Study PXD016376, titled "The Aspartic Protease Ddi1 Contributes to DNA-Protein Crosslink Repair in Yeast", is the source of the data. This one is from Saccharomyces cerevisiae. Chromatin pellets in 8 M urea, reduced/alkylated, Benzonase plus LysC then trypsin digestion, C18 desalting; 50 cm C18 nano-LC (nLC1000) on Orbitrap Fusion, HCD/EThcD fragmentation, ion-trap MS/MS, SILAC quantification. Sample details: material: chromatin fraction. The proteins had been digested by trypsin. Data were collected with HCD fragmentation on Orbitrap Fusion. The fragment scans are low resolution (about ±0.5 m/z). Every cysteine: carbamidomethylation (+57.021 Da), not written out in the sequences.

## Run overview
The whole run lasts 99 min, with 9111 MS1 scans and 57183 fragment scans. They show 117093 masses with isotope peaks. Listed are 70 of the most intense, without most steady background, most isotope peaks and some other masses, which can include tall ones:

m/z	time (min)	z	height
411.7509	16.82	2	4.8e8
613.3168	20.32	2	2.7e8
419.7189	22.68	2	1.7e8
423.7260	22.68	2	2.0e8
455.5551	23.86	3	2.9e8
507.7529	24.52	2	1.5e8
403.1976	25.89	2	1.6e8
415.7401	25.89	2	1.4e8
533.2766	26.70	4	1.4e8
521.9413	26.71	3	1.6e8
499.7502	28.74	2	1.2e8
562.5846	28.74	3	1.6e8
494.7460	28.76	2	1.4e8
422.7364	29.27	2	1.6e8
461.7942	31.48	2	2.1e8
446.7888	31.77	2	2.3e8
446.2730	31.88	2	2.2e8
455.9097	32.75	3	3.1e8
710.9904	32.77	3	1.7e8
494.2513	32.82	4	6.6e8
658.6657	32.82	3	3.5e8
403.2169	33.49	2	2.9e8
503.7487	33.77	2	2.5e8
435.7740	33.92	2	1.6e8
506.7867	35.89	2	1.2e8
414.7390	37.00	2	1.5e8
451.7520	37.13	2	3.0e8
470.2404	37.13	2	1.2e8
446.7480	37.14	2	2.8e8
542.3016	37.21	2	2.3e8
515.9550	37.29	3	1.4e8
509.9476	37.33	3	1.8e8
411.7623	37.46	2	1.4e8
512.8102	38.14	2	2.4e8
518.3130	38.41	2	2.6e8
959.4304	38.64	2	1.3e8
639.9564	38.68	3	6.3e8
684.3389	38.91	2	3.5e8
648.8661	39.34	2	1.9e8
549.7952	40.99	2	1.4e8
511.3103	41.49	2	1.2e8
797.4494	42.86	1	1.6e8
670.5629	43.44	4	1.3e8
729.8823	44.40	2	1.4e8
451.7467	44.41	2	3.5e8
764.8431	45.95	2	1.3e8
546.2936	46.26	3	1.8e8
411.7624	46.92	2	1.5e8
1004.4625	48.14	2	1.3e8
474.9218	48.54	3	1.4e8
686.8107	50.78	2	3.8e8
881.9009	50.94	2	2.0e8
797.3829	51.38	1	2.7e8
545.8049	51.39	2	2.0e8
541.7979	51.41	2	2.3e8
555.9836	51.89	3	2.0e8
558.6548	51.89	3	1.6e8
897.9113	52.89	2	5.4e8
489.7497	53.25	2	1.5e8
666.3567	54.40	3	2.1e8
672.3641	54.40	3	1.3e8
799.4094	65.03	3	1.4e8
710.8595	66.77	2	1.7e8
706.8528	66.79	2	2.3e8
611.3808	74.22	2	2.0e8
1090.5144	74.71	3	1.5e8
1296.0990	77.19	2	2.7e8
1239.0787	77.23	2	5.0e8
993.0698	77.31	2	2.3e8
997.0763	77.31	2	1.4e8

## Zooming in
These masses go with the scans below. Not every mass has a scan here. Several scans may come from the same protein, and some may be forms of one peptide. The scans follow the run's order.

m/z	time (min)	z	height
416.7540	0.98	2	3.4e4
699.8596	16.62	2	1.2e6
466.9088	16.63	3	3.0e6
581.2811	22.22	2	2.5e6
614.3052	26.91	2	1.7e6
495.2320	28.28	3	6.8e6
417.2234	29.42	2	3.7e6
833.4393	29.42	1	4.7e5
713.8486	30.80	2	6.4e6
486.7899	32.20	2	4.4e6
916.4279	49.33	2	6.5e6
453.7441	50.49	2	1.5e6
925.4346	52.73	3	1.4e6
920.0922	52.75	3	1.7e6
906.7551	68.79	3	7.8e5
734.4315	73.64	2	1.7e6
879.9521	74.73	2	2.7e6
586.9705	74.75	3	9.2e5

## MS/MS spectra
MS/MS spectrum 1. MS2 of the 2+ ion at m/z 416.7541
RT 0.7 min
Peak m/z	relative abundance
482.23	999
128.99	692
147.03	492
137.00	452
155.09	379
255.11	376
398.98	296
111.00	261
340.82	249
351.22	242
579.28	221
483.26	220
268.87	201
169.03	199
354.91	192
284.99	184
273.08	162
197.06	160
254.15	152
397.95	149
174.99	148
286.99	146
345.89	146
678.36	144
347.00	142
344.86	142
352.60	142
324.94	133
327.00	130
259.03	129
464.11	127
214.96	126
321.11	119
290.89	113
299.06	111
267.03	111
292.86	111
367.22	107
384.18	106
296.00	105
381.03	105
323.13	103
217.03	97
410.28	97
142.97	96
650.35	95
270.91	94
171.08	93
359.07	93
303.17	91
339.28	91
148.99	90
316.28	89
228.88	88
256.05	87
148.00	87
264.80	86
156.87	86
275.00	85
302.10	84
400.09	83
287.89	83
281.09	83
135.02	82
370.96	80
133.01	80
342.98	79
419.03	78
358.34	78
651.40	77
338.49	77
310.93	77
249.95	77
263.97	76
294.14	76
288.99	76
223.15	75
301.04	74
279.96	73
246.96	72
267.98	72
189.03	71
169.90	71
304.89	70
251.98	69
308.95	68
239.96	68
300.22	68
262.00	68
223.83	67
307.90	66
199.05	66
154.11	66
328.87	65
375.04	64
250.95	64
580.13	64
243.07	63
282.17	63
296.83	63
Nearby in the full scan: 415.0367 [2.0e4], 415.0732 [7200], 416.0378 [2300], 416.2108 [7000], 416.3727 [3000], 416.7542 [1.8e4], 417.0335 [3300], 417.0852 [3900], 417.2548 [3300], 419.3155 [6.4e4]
Peak labels: 482.23 = b4; 137.00 = y1-H2O; 155.09 = y1; 351.22 = y3; 579.28 = b5; 483.26 = b4 isotope; 254.15 = y2; 678.36 = b6; 367.22 = b3; 339.28 = a3; 580.13 = b5 isotope
Peptide call: R(+10.01)TVDPVK(+8.01) (95%)
Protein: Import motor subunit, mitochondrial (SSC1, P0CS90) (or a close relative)

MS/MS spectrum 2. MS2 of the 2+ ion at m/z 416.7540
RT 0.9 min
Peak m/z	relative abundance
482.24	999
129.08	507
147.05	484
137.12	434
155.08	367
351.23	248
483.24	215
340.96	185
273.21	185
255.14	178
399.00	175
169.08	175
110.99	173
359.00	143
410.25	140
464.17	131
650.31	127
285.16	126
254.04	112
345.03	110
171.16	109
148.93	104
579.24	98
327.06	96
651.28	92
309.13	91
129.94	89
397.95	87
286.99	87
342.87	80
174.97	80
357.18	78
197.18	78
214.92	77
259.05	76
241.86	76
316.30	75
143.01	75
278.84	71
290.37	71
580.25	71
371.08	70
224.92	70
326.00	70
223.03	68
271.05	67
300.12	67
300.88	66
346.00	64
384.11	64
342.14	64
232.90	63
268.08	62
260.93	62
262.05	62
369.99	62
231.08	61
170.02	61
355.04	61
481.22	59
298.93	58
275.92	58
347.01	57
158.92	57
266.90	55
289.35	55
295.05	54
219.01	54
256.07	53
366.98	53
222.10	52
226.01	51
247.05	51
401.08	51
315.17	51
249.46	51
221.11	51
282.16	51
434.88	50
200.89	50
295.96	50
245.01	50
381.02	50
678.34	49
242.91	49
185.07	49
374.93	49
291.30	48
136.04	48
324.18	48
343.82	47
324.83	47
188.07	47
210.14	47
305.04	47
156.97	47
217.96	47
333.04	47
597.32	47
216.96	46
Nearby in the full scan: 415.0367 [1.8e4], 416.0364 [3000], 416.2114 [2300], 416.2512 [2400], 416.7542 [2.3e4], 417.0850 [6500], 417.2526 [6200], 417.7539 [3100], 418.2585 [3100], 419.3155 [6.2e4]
The same precursor as scan 1 and at about the same time. Shared peaks include scan 1's b4, b5, b6, y1, y2 and y3.
Peak labels: 482.24 = b4; 137.12 = y1-H2O; 155.08 = y1; 351.23 = y3; 483.24 = b4 isotope; 464.17 = b4-H2O; 650.31 = a6; 254.04 = y2; 579.24 = b5; 268.08 = b2; 678.34 = b6
Peptide call: R(+10.01)TVDPVK(+8.01) (95%)
Protein: Import motor subunit, mitochondrial (SSC1, P0CS90) (or a close relative)

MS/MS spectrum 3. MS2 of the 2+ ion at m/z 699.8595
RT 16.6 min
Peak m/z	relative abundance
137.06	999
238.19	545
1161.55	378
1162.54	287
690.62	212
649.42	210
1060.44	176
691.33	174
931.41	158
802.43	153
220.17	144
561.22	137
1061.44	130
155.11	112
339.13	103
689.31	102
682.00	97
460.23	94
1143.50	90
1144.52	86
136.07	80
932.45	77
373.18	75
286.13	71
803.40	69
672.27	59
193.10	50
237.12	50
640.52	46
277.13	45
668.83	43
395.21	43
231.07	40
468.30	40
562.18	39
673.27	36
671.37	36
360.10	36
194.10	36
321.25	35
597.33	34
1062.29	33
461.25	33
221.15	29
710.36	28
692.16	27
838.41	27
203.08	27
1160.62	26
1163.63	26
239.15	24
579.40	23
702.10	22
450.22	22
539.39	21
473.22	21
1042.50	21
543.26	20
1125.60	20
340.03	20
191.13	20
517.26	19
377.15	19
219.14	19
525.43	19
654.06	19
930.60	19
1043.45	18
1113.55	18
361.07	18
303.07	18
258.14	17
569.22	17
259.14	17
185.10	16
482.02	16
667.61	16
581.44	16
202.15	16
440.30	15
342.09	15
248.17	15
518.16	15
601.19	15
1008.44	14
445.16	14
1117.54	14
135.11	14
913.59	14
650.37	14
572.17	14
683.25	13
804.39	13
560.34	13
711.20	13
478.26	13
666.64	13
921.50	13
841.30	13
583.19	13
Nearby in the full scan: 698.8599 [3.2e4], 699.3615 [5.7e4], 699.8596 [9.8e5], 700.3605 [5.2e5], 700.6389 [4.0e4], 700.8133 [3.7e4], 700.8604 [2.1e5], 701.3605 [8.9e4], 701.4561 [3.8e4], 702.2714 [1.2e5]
Peak labels: 137.06 = y1-H2O; 238.19 = b2; 1161.55 = y10; 1162.54 = y10 isotope; 690.62 = prec-H2O++; 649.42 = y11++; 1060.44 = y9; 931.41 = y8; 802.43 = y7; 220.17 = b2-H2O; 561.22 = y5; 1061.44 = y9 isotope; 155.11 = y1; 339.13 = b3; 689.31 = y6; 460.23 = y4; 1143.50 = y10-H2O; 932.45 = y8 isotope; 373.18 = y3; 286.13 = y2; 803.40 = y7 isotope; 672.27 = y6-NH3; 468.30 = b4; 562.18 = y5 isotope; 671.37 = y6-H2O; 321.25 = b3-H2O; 597.33 = b5; 461.25 = y4 isotope; 710.36 = b6; 838.41 = b7; 579.40 = b5-H2O; 450.22 = b4-H2O; 1042.50 = y9-H2O; 543.26 = y5-H2O; 711.20 = b6 isotope
Peptide call: TK(+8.01)TEELQTSSMK(+8.01) (99%)
Protein: Import motor subunit, mitochondrial (SSC1, P0CS90)

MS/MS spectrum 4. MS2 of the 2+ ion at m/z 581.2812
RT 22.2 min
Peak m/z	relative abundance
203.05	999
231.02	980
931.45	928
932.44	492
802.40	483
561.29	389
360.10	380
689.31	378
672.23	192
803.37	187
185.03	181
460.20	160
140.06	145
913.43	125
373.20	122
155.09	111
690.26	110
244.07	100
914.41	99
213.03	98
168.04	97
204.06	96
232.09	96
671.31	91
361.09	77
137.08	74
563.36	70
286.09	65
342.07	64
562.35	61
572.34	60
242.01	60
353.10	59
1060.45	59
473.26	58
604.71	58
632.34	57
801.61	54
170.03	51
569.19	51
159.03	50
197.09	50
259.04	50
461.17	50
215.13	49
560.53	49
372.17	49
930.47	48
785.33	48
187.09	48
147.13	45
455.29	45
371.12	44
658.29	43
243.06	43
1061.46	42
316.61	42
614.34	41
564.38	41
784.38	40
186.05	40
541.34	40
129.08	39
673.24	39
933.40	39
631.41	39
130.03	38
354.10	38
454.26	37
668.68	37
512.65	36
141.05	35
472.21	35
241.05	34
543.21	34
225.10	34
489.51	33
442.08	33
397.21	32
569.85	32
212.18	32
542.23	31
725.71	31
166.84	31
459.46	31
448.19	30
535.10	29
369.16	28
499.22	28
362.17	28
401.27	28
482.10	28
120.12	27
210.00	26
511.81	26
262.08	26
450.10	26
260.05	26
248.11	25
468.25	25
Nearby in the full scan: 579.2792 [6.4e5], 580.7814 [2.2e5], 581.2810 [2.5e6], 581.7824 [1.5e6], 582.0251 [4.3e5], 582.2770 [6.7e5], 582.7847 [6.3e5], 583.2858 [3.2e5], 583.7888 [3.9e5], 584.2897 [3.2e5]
Compared with scan 3, the neutral mass is about 237.16 Da lighter. The peaks in common include scan 3's y2, y3, y4, y5, y6, y7, y8 and y9. Shifted by that mass: scan 3's b4 to 231.02 (b2 here), b5 to 360.10 (b3 here), b6 to 473.26 (b4 here).
Peak labels: 203.05 = a2; 231.02 = b2; 931.45 = y8; 932.44 = y8 isotope; 802.40 = y7; 561.29 = y5; 360.10 = b3; 689.31 = y6; 672.23 = y6-NH3; 803.37 = y7 isotope; 460.20 = y4; 913.43 = y8-H2O; 373.20 = y3; 155.09 = y1; 690.26 = y6 isotope; 213.03 = b2-H2O; 671.31 = y6-H2O; 361.09 = b3 isotope; 137.08 = y1-H2O; 286.09 = y2; 342.07 = b3-H2O; 562.35 = y5 isotope; 1060.45 = y9; 473.26 = b4; 461.17 = y4 isotope; 785.33 = y7-NH3; 455.29 = b4-H2O; 1061.46 = y9 isotope; 784.38 = y7-H2O; 673.24 = y6-NH3 isotope; 543.21 = y5-H2O
Peptide call: TEELQTSSMK(+8.01) (99%)
Protein: Import motor subunit, mitochondrial (SSC1, P0CS90)

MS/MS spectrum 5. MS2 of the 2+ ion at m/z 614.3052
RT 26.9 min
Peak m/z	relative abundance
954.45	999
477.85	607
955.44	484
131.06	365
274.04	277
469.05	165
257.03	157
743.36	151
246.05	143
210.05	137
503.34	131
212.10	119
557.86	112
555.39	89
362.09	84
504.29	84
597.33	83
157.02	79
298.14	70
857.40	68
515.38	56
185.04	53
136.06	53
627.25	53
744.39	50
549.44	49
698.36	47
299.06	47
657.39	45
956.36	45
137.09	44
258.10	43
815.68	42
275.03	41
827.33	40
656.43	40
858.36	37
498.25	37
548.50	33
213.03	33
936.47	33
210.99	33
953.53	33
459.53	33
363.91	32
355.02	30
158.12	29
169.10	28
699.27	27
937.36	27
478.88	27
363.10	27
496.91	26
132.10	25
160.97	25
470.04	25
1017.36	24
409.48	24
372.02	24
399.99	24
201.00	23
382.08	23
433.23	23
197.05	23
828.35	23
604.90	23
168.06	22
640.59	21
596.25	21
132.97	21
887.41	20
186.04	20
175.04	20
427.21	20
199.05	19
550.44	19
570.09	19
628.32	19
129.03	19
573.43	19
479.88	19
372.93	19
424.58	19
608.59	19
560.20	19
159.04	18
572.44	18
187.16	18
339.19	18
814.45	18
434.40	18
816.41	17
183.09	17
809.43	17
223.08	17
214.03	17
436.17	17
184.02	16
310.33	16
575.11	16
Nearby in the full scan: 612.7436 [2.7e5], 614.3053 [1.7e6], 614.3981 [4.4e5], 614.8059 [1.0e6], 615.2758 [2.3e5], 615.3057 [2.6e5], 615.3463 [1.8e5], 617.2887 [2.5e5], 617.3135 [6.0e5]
Peak labels: 954.45 = y9; 477.85 = y9++; 955.44 = y9 isotope; 274.04 = b2; 257.03 = b2-NH3; 743.36 = y7; 246.05 = a2; 557.86 = y10++; 555.39 = y5; 298.14 = y2; 857.40 = y8; 185.04 = y1; 744.39 = y7 isotope; 858.36 = y8 isotope; 498.25 = y4; 936.47 = y9-H2O; 168.06 = y1-NH3
Peptide call: LCPNSTGAELR(+10.01) (99%)
Protein: 26S proteasome regulatory subunit 7 homolog (RPT1, P33299)

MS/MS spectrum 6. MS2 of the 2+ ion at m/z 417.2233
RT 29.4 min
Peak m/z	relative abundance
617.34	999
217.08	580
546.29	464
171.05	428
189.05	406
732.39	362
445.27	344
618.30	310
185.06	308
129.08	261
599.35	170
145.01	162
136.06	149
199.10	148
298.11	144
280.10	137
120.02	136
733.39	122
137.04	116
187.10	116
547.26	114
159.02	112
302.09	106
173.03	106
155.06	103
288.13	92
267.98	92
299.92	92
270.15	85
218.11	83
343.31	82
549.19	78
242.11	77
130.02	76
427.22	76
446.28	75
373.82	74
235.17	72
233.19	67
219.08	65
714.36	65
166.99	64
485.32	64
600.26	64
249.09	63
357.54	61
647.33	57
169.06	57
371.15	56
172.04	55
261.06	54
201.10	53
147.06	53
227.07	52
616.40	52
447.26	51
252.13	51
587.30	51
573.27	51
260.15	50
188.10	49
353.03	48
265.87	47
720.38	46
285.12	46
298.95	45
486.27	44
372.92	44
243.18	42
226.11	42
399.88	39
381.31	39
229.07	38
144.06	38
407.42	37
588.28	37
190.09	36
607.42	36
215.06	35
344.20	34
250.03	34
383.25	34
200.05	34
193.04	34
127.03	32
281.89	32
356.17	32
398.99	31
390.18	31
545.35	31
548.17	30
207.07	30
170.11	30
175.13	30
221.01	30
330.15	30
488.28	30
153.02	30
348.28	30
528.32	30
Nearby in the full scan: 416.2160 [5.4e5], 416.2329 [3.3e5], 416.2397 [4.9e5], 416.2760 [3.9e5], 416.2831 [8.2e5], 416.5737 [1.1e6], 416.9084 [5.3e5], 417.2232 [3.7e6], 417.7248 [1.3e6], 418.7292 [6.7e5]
Peak labels: 617.34 = y5; 217.08 = b2; 546.29 = y4; 189.05 = a2; 732.39 = y6; 445.27 = y3; 618.30 = y5 isotope; 185.06 = y1; 599.35 = y5-H2O; 199.10 = b2-H2O; 298.11 = y2; 280.10 = y2-H2O; 120.02 = imm F; 733.39 = y6 isotope; 547.26 = y4 isotope; 288.13 = b3; 270.15 = b3-H2O; 427.22 = y3-H2O; 446.28 = y3 isotope; 714.36 = y6-H2O; 371.15 = b4-H2O; 260.15 = a3; 528.32 = y4-H2O
Peptide call: TDATFIR(+10.01) (99%)
Protein: 26S proteasome regulatory subunit 7 homolog (RPT1, P33299)

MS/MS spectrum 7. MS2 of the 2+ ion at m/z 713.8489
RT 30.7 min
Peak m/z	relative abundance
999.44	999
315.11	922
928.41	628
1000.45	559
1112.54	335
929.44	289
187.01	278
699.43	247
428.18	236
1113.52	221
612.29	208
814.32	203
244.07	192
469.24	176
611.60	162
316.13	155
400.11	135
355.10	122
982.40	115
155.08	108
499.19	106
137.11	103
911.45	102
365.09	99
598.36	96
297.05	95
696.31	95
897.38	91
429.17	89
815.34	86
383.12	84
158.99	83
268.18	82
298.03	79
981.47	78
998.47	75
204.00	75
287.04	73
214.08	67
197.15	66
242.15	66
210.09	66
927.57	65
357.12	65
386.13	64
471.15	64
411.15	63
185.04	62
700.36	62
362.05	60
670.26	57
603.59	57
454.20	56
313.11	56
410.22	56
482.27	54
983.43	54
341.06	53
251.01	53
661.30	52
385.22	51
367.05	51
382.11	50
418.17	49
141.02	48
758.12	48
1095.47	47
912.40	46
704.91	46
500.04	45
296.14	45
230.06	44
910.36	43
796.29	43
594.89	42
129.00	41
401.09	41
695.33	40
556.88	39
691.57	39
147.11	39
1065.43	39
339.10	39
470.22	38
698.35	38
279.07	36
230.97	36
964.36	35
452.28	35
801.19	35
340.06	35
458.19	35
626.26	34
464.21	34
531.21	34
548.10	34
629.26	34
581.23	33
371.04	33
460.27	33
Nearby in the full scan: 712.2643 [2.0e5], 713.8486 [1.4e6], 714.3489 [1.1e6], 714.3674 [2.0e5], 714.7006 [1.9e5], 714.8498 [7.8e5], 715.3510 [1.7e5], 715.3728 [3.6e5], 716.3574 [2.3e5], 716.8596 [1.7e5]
Peak labels: 999.44 = y9; 315.11 = b3; 928.41 = y8; 1000.45 = y9 isotope; 1112.54 = y10; 929.44 = y8 isotope; 187.01 = b2; 699.43 = y6; 428.18 = b4; 1113.52 = y10 isotope; 814.32 = y7; 469.24 = y4; 400.11 = a4; 355.10 = y3; 982.40 = y9-NH3; 155.08 = y1; 499.19 = b5; 137.11 = y1-H2O; 911.45 = y8-NH3; 598.36 = y5; 297.05 = b3-H2O; 429.17 = b4 isotope; 815.34 = y7 isotope; 158.99 = a2; 268.18 = y2; 981.47 = y9-H2O; 287.04 = a3; 471.15 = a5; 411.15 = b4-NH3; 410.22 = b4-H2O; 482.27 = b5-NH3; 983.43 = y9-NH3 isotope; 1095.47 = y10-NH3; 912.40 = y8-NH3 isotope; 500.04 = b5 isotope; 910.36 = y8-H2O; 796.29 = y7-H2O; 470.22 = y4 isotope; 452.28 = y4-NH3; 581.23 = y5-NH3
Peptide call: ADQLANDTENSLK(+8.01) (60%) / ADQLANDTENSIK(+8.01) (35%)
I/L variants: identical fragment masses.
Protein: Import motor subunit, mitochondrial (SSC1, P0CS90) (or a close relative)

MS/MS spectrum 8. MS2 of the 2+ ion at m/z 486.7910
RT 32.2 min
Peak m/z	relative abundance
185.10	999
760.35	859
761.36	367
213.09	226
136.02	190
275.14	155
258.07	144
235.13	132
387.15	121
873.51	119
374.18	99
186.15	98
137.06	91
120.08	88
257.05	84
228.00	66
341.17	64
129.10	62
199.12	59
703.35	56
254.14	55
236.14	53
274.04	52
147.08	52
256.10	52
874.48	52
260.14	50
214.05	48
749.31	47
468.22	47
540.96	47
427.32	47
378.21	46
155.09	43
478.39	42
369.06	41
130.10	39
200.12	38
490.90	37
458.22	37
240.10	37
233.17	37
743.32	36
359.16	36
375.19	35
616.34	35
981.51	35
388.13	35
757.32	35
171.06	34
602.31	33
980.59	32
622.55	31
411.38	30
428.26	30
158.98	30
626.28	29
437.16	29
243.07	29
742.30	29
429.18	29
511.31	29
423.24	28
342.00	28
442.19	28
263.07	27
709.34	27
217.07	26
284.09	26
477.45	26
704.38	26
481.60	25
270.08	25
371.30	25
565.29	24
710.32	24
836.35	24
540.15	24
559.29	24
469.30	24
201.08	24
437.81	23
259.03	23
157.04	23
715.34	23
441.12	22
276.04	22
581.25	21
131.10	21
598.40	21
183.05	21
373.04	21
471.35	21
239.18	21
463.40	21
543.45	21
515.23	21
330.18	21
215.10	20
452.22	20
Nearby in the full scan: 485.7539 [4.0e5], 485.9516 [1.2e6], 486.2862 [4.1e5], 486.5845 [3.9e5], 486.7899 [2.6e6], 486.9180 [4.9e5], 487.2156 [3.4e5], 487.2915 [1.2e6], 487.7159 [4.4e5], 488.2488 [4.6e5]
Peak labels: 185.10 = a2; 760.35 = y7; 761.36 = y7 isotope; 213.09 = b2; 275.14 = y2; 258.07 = y2-NH3; 873.51 = y8; 374.18 = y3; 257.05 = y2-H2O; 129.10 = y1-H2O; 703.35 = y6; 147.08 = y1; 874.48 = y8 isotope; 468.22 = b5-H2O; 743.32 = y7-NH3; 375.19 = y3 isotope; 616.34 = y5; 704.38 = y6 isotope; 270.08 = b3; 581.25 = b6-H2O
Peptide call: VIGSELVQK (95%)
Protein: 26S proteasome regulatory subunit 7 homolog (RPT1, P33299)

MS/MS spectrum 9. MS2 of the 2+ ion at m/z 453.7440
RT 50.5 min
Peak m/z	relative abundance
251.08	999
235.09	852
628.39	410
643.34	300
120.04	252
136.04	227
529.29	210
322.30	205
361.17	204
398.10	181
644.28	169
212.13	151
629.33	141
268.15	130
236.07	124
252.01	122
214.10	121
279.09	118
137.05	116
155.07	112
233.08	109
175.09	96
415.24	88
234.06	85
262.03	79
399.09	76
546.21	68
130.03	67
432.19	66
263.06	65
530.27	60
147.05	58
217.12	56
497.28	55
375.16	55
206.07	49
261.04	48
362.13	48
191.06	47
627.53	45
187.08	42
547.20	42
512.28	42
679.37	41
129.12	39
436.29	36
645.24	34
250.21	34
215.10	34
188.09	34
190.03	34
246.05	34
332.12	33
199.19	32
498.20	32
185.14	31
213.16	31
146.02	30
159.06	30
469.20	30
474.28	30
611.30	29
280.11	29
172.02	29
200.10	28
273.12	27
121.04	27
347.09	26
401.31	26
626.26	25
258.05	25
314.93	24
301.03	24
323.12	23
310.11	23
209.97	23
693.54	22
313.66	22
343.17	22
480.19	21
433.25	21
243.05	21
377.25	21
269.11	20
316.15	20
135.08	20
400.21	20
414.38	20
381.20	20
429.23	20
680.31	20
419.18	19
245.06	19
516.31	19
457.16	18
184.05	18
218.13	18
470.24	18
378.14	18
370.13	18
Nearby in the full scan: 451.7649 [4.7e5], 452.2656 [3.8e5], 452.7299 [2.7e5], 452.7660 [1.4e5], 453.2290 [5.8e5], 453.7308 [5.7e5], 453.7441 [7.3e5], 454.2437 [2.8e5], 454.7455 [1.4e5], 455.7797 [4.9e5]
Peak labels: 251.08 = a2; 628.39 = y5; 120.04 = imm F; 136.04 = imm Y; 529.29 = y4; 629.33 = y5 isotope; 268.15 = y2; 279.09 = b2; 155.07 = y1; 415.24 = y3; 530.27 = y4 isotope; 261.04 = b2-H2O; 512.28 = y4-NH3; 250.21 = y2-H2O
Peptide call: DYVNFLK(+8.01) (99%)
Protein: Phosphoglucomutase 2 (PGM2, P37012)

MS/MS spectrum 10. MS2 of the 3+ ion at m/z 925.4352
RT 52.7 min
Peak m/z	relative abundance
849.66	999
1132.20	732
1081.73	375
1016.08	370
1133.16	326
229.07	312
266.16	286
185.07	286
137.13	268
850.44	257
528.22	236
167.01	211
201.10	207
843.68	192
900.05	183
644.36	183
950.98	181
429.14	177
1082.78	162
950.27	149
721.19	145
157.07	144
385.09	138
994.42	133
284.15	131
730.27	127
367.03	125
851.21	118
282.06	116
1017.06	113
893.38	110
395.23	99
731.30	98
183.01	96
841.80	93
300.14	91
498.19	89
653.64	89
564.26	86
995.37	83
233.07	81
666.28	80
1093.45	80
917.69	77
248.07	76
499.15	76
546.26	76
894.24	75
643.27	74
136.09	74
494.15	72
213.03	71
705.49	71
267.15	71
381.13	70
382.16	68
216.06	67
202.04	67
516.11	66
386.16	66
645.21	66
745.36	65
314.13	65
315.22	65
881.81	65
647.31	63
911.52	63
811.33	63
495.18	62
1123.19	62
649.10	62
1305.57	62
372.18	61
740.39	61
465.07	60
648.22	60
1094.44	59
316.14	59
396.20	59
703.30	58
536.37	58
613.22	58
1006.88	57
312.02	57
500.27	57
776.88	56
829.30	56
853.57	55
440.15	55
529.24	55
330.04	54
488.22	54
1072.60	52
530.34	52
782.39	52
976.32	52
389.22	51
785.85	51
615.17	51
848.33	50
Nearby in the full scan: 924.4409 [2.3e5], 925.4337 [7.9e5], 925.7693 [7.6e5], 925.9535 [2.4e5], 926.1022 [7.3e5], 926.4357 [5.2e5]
Peak labels: 849.66 = y23+++; 1132.20 = y20++; 1081.73 = y19++; 1016.08 = y18++; 229.07 = b2; 137.13 = y1-H2O; 528.22 = y5; 201.10 = a2; 900.05 = y16++; 644.36 = y12-H2O++; 429.14 = y4; 950.27 = y17++; 385.09 = a4; 994.42 = y9; 730.27 = y7; 893.38 = y8; 395.23 = b4-H2O; 653.64 = y12++; 995.37 = y9 isotope; 1093.45 = y10; 894.24 = y8 isotope; 643.27 = y6; 136.09 = imm Y; 1305.57 = y12; 372.18 = y3; 1094.44 = y10 isotope; 613.22 = b6; 529.24 = y5 isotope; 785.85 = y14++
Peptide call: IDPSVTMMTVEEK(+8.01)PDVTYSDVGGCK(+8.01) (99%)
Protein: 26S proteasome regulatory subunit 7 homolog (RPT1, P33299)

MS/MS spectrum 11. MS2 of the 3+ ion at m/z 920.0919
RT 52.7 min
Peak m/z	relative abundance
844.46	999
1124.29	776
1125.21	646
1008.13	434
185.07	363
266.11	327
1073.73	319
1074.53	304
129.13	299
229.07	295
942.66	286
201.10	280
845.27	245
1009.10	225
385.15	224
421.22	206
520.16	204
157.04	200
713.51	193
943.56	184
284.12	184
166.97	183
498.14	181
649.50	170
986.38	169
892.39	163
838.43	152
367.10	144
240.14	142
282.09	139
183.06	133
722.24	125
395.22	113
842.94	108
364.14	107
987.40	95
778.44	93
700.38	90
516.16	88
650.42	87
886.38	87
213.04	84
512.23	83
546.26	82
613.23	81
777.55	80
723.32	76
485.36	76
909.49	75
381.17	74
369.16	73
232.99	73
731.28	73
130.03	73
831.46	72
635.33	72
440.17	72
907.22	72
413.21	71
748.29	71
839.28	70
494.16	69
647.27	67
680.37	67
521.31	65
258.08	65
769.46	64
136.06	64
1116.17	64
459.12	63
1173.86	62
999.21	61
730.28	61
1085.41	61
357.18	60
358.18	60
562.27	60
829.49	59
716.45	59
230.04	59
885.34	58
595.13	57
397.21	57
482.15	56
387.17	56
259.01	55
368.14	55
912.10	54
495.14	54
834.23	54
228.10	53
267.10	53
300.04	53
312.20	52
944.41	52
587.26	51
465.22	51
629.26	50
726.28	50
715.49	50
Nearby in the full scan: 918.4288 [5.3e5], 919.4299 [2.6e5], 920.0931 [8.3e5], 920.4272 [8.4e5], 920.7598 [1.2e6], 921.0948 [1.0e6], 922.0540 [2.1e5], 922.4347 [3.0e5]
Compared with scan 10, the neutral mass is about 16.03 Da lighter. The peaks in common include scan 10's b2 and b6. Moved by the same mass, divided by the ion's charge: scan 10's y16++ to 892.39, y17++ to 942.66, y18++ to 1008.13, y19++ to 1073.73, y20++ to 1124.29.
Peak labels: 844.46 = y23+++; 1124.29 = y20++; 1008.13 = y18++; 1073.73 = y19++; 129.13 = y1-H2O; 229.07 = b2; 942.66 = y17++; 201.10 = a2; 385.15 = a4; 421.22 = y4; 520.16 = y5; 713.51 = y13++; 649.50 = y12++; 986.38 = y9; 892.39 = y16++; 722.24 = y7; 395.22 = b4-H2O; 364.14 = y3; 987.40 = y9 isotope; 512.23 = b5; 613.23 = b6; 723.32 = y7 isotope; 731.28 = b13++; 635.33 = y6; 413.21 = b4; 521.31 = y5 isotope; 136.06 = imm Y; 1085.41 = y10; 885.34 = y8; 726.28 = b7-H2O
Peptide call: IDPSVTMMTVEEKPDVTYSDVGGCK (99%)
Protein: 26S proteasome regulatory subunit 7 homolog (RPT1, P33299)

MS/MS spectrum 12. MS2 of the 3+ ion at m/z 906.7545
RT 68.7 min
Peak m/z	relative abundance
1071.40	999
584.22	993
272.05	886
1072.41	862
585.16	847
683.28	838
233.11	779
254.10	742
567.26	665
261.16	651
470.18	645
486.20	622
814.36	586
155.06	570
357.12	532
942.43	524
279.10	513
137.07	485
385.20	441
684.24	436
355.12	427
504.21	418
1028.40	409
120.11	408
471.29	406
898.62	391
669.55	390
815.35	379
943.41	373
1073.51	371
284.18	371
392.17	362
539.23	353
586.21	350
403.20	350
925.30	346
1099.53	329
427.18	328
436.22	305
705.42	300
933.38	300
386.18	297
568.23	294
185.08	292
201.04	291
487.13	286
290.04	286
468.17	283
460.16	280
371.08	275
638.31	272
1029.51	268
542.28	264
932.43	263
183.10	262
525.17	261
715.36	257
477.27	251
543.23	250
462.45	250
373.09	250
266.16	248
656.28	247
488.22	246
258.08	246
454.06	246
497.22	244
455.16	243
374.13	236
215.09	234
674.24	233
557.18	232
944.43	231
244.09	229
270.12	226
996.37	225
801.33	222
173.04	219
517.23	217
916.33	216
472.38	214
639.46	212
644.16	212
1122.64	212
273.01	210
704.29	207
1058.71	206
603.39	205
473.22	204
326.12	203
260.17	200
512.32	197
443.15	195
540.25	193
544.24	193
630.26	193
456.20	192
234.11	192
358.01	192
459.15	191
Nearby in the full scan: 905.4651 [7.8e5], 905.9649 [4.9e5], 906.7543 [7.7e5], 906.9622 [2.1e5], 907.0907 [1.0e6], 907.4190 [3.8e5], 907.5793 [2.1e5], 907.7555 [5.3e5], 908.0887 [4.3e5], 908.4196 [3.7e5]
Peak labels: 1071.40 = y9; 584.22 = y5; 272.05 = b3-H2O; 1072.41 = y9 isotope; 683.28 = y6; 470.18 = y4; 486.20 = b5-H2O; 814.36 = y7; 155.06 = y1; 942.43 = y8; 137.07 = y1-H2O; 684.24 = y6 isotope; 355.12 = y3; 504.21 = b5; 815.35 = y7 isotope; 943.41 = y8 isotope; 284.18 = y2; 403.20 = b4; 290.04 = b3; 656.28 = b7-H2O; 674.24 = b7; 1058.71 = y20++; 603.39 = b6
Peptide call: DSSITVAGSSGLSENEIEQMVNDAEK(+8.01) (99%)
Protein: Import motor subunit, mitochondrial (SSC1, P0CS90)

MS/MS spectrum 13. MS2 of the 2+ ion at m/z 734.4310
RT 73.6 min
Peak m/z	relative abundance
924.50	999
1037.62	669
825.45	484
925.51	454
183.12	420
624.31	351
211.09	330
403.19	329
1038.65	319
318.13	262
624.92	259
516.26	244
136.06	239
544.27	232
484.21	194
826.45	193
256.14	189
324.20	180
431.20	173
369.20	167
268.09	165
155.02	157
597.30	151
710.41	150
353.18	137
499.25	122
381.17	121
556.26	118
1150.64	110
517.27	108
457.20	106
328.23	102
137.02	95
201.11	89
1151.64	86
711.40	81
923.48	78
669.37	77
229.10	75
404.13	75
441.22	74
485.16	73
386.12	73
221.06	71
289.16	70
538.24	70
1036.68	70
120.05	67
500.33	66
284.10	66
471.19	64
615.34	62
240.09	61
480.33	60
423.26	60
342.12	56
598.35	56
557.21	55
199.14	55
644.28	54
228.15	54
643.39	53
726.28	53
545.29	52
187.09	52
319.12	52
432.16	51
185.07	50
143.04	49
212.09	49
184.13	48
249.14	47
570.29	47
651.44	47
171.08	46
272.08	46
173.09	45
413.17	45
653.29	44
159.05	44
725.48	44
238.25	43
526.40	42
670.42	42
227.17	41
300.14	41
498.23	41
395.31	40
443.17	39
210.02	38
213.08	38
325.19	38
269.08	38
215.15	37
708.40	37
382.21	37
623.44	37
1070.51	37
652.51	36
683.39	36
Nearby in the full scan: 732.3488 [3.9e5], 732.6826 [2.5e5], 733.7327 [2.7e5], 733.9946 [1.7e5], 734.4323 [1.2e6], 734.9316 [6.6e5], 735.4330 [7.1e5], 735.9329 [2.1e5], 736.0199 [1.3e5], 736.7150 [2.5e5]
Peak labels: 924.50 = y8; 1037.62 = y9; 825.45 = y7; 925.51 = y8 isotope; 624.31 = y11++; 403.19 = a4; 1038.65 = y9 isotope; 318.13 = b3; 516.26 = a5; 544.27 = b5; 484.21 = y4; 826.45 = y7 isotope; 256.14 = y2; 431.20 = b4; 369.20 = y3; 155.02 = y1; 597.30 = y5; 710.41 = y6; 1150.64 = y10; 1151.64 = y10 isotope; 711.40 = y6 isotope; 485.16 = y4 isotope; 221.06 = b2; 598.35 = y5 isotope; 643.39 = b6; 545.29 = b5 isotope; 432.16 = b4 isotope; 300.14 = b3-H2O
Peptide call: YGPLLVDIIDITK(+8.01) (99%)
Protein: Phosphoglucomutase 2 (PGM2, P37012)

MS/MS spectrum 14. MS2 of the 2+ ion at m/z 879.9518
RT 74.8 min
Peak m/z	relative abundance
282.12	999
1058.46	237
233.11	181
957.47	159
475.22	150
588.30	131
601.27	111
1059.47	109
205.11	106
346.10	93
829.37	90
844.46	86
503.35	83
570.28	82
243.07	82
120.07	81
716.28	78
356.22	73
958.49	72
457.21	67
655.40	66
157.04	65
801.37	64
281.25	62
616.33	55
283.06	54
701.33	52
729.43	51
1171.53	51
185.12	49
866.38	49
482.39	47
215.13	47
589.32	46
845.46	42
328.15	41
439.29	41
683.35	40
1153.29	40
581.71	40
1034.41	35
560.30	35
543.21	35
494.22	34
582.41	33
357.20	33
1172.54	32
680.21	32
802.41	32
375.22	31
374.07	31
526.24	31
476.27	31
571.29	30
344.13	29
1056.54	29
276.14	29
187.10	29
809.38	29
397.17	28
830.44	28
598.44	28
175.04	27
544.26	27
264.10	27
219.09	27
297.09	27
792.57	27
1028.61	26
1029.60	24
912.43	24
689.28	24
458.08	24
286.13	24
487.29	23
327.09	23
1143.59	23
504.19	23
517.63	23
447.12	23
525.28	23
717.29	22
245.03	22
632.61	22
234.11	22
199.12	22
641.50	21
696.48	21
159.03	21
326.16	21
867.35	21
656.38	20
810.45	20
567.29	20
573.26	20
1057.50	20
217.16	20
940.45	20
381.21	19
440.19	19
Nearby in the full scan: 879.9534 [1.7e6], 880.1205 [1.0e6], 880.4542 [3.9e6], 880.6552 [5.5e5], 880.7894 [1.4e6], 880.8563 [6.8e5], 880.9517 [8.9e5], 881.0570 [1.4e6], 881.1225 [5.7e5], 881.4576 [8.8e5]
Peak labels: 282.12 = y2; 1058.46 = y9; 233.11 = b2; 957.47 = y8; 475.22 = b4; 588.30 = b5; 601.27 = y5; 1059.47 = y9 isotope; 205.11 = a2; 346.10 = b3; 829.37 = y7; 570.28 = b5-H2O; 120.07 = imm F; 716.28 = y6; 958.49 = y8 isotope; 457.21 = b4-H2O; 701.33 = b6; 1171.53 = y10; 185.12 = y1; 215.13 = b2-H2O; 589.32 = b5 isotope; 328.15 = b3-H2O; 683.35 = b6-H2O; 560.30 = a5; 1172.54 = y10 isotope; 526.24 = y4-H2O; 476.27 = b4 isotope; 397.17 = y3; 830.44 = y7 isotope; 544.26 = y4; 264.10 = y2-H2O; 912.43 = b8-H2O; 458.08 = b4-H2O isotope; 447.12 = a4; 717.29 = y6 isotope; 940.45 = y8-NH3
Peptide call: TMLELITQLDGFDPR(+10.01) (99%)
Protein: 26S proteasome regulatory subunit 7 homolog (RPT1, P33299)

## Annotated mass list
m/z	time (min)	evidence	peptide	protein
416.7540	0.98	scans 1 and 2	R(+10.01)TVDPVK(+8.01)	SSC1 (or a close relative)
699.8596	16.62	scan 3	TK(+8.01)TEELQTSSMK(+8.01)	SSC1
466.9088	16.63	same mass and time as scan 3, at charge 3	TK(+8.01)TEELQTSSMK(+8.01)	SSC1
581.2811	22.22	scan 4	TEELQTSSMK(+8.01)	SSC1
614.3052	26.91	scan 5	LCPNSTGAELR(+10.01)	RPT1
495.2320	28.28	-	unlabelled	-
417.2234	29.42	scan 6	TDATFIR(+10.01)	RPT1
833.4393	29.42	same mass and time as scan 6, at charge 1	TDATFIR(+10.01)	RPT1
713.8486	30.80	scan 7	ADQLANDTENSLK(+8.01) (I or L uncertain)	SSC1 (or a close relative)
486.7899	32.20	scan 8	VIGSELVQK	RPT1
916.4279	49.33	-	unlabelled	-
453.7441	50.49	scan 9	DYVNFLK(+8.01)	PGM2
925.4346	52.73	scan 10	IDPSVTMMTVEEK(+8.01)PDVTYSDVGGCK(+8.01)	RPT1
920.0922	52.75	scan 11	IDPSVTMMTVEEKPDVTYSDVGGCK	RPT1
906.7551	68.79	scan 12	DSSITVAGSSGLSENEIEQMVNDAEK(+8.01)	SSC1
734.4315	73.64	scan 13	YGPLLVDIIDITK(+8.01)	PGM2
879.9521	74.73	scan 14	TMLELITQLDGFDPR(+10.01)	RPT1
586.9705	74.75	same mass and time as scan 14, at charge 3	TMLELITQLDGFDPR(+10.01)	RPT1

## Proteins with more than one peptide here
- Scans 1, 2, 3, 4, 7 and 12: 5 peptides of Import motor subunit, mitochondrial (SSC1, P0CS90). These scans cover residues 338-344, 519-544, 562-574 and 615-626 of its 654 residues. 2 of the peptides could also come from a close relative.
- Scans 5, 6, 8, 10, 11 and 14: 5 peptides of 26S proteasome regulatory subunit 7 homolog (RPT1, P33299). These scans cover residues 191-215, 267-282, 332-346 and 410-420 of its 467 residues.
- Scans 9 and 13: 2 peptides of Phosphoglucomutase 2 (PGM2, P37012). These scans cover residues 179-198 of its 569 residues.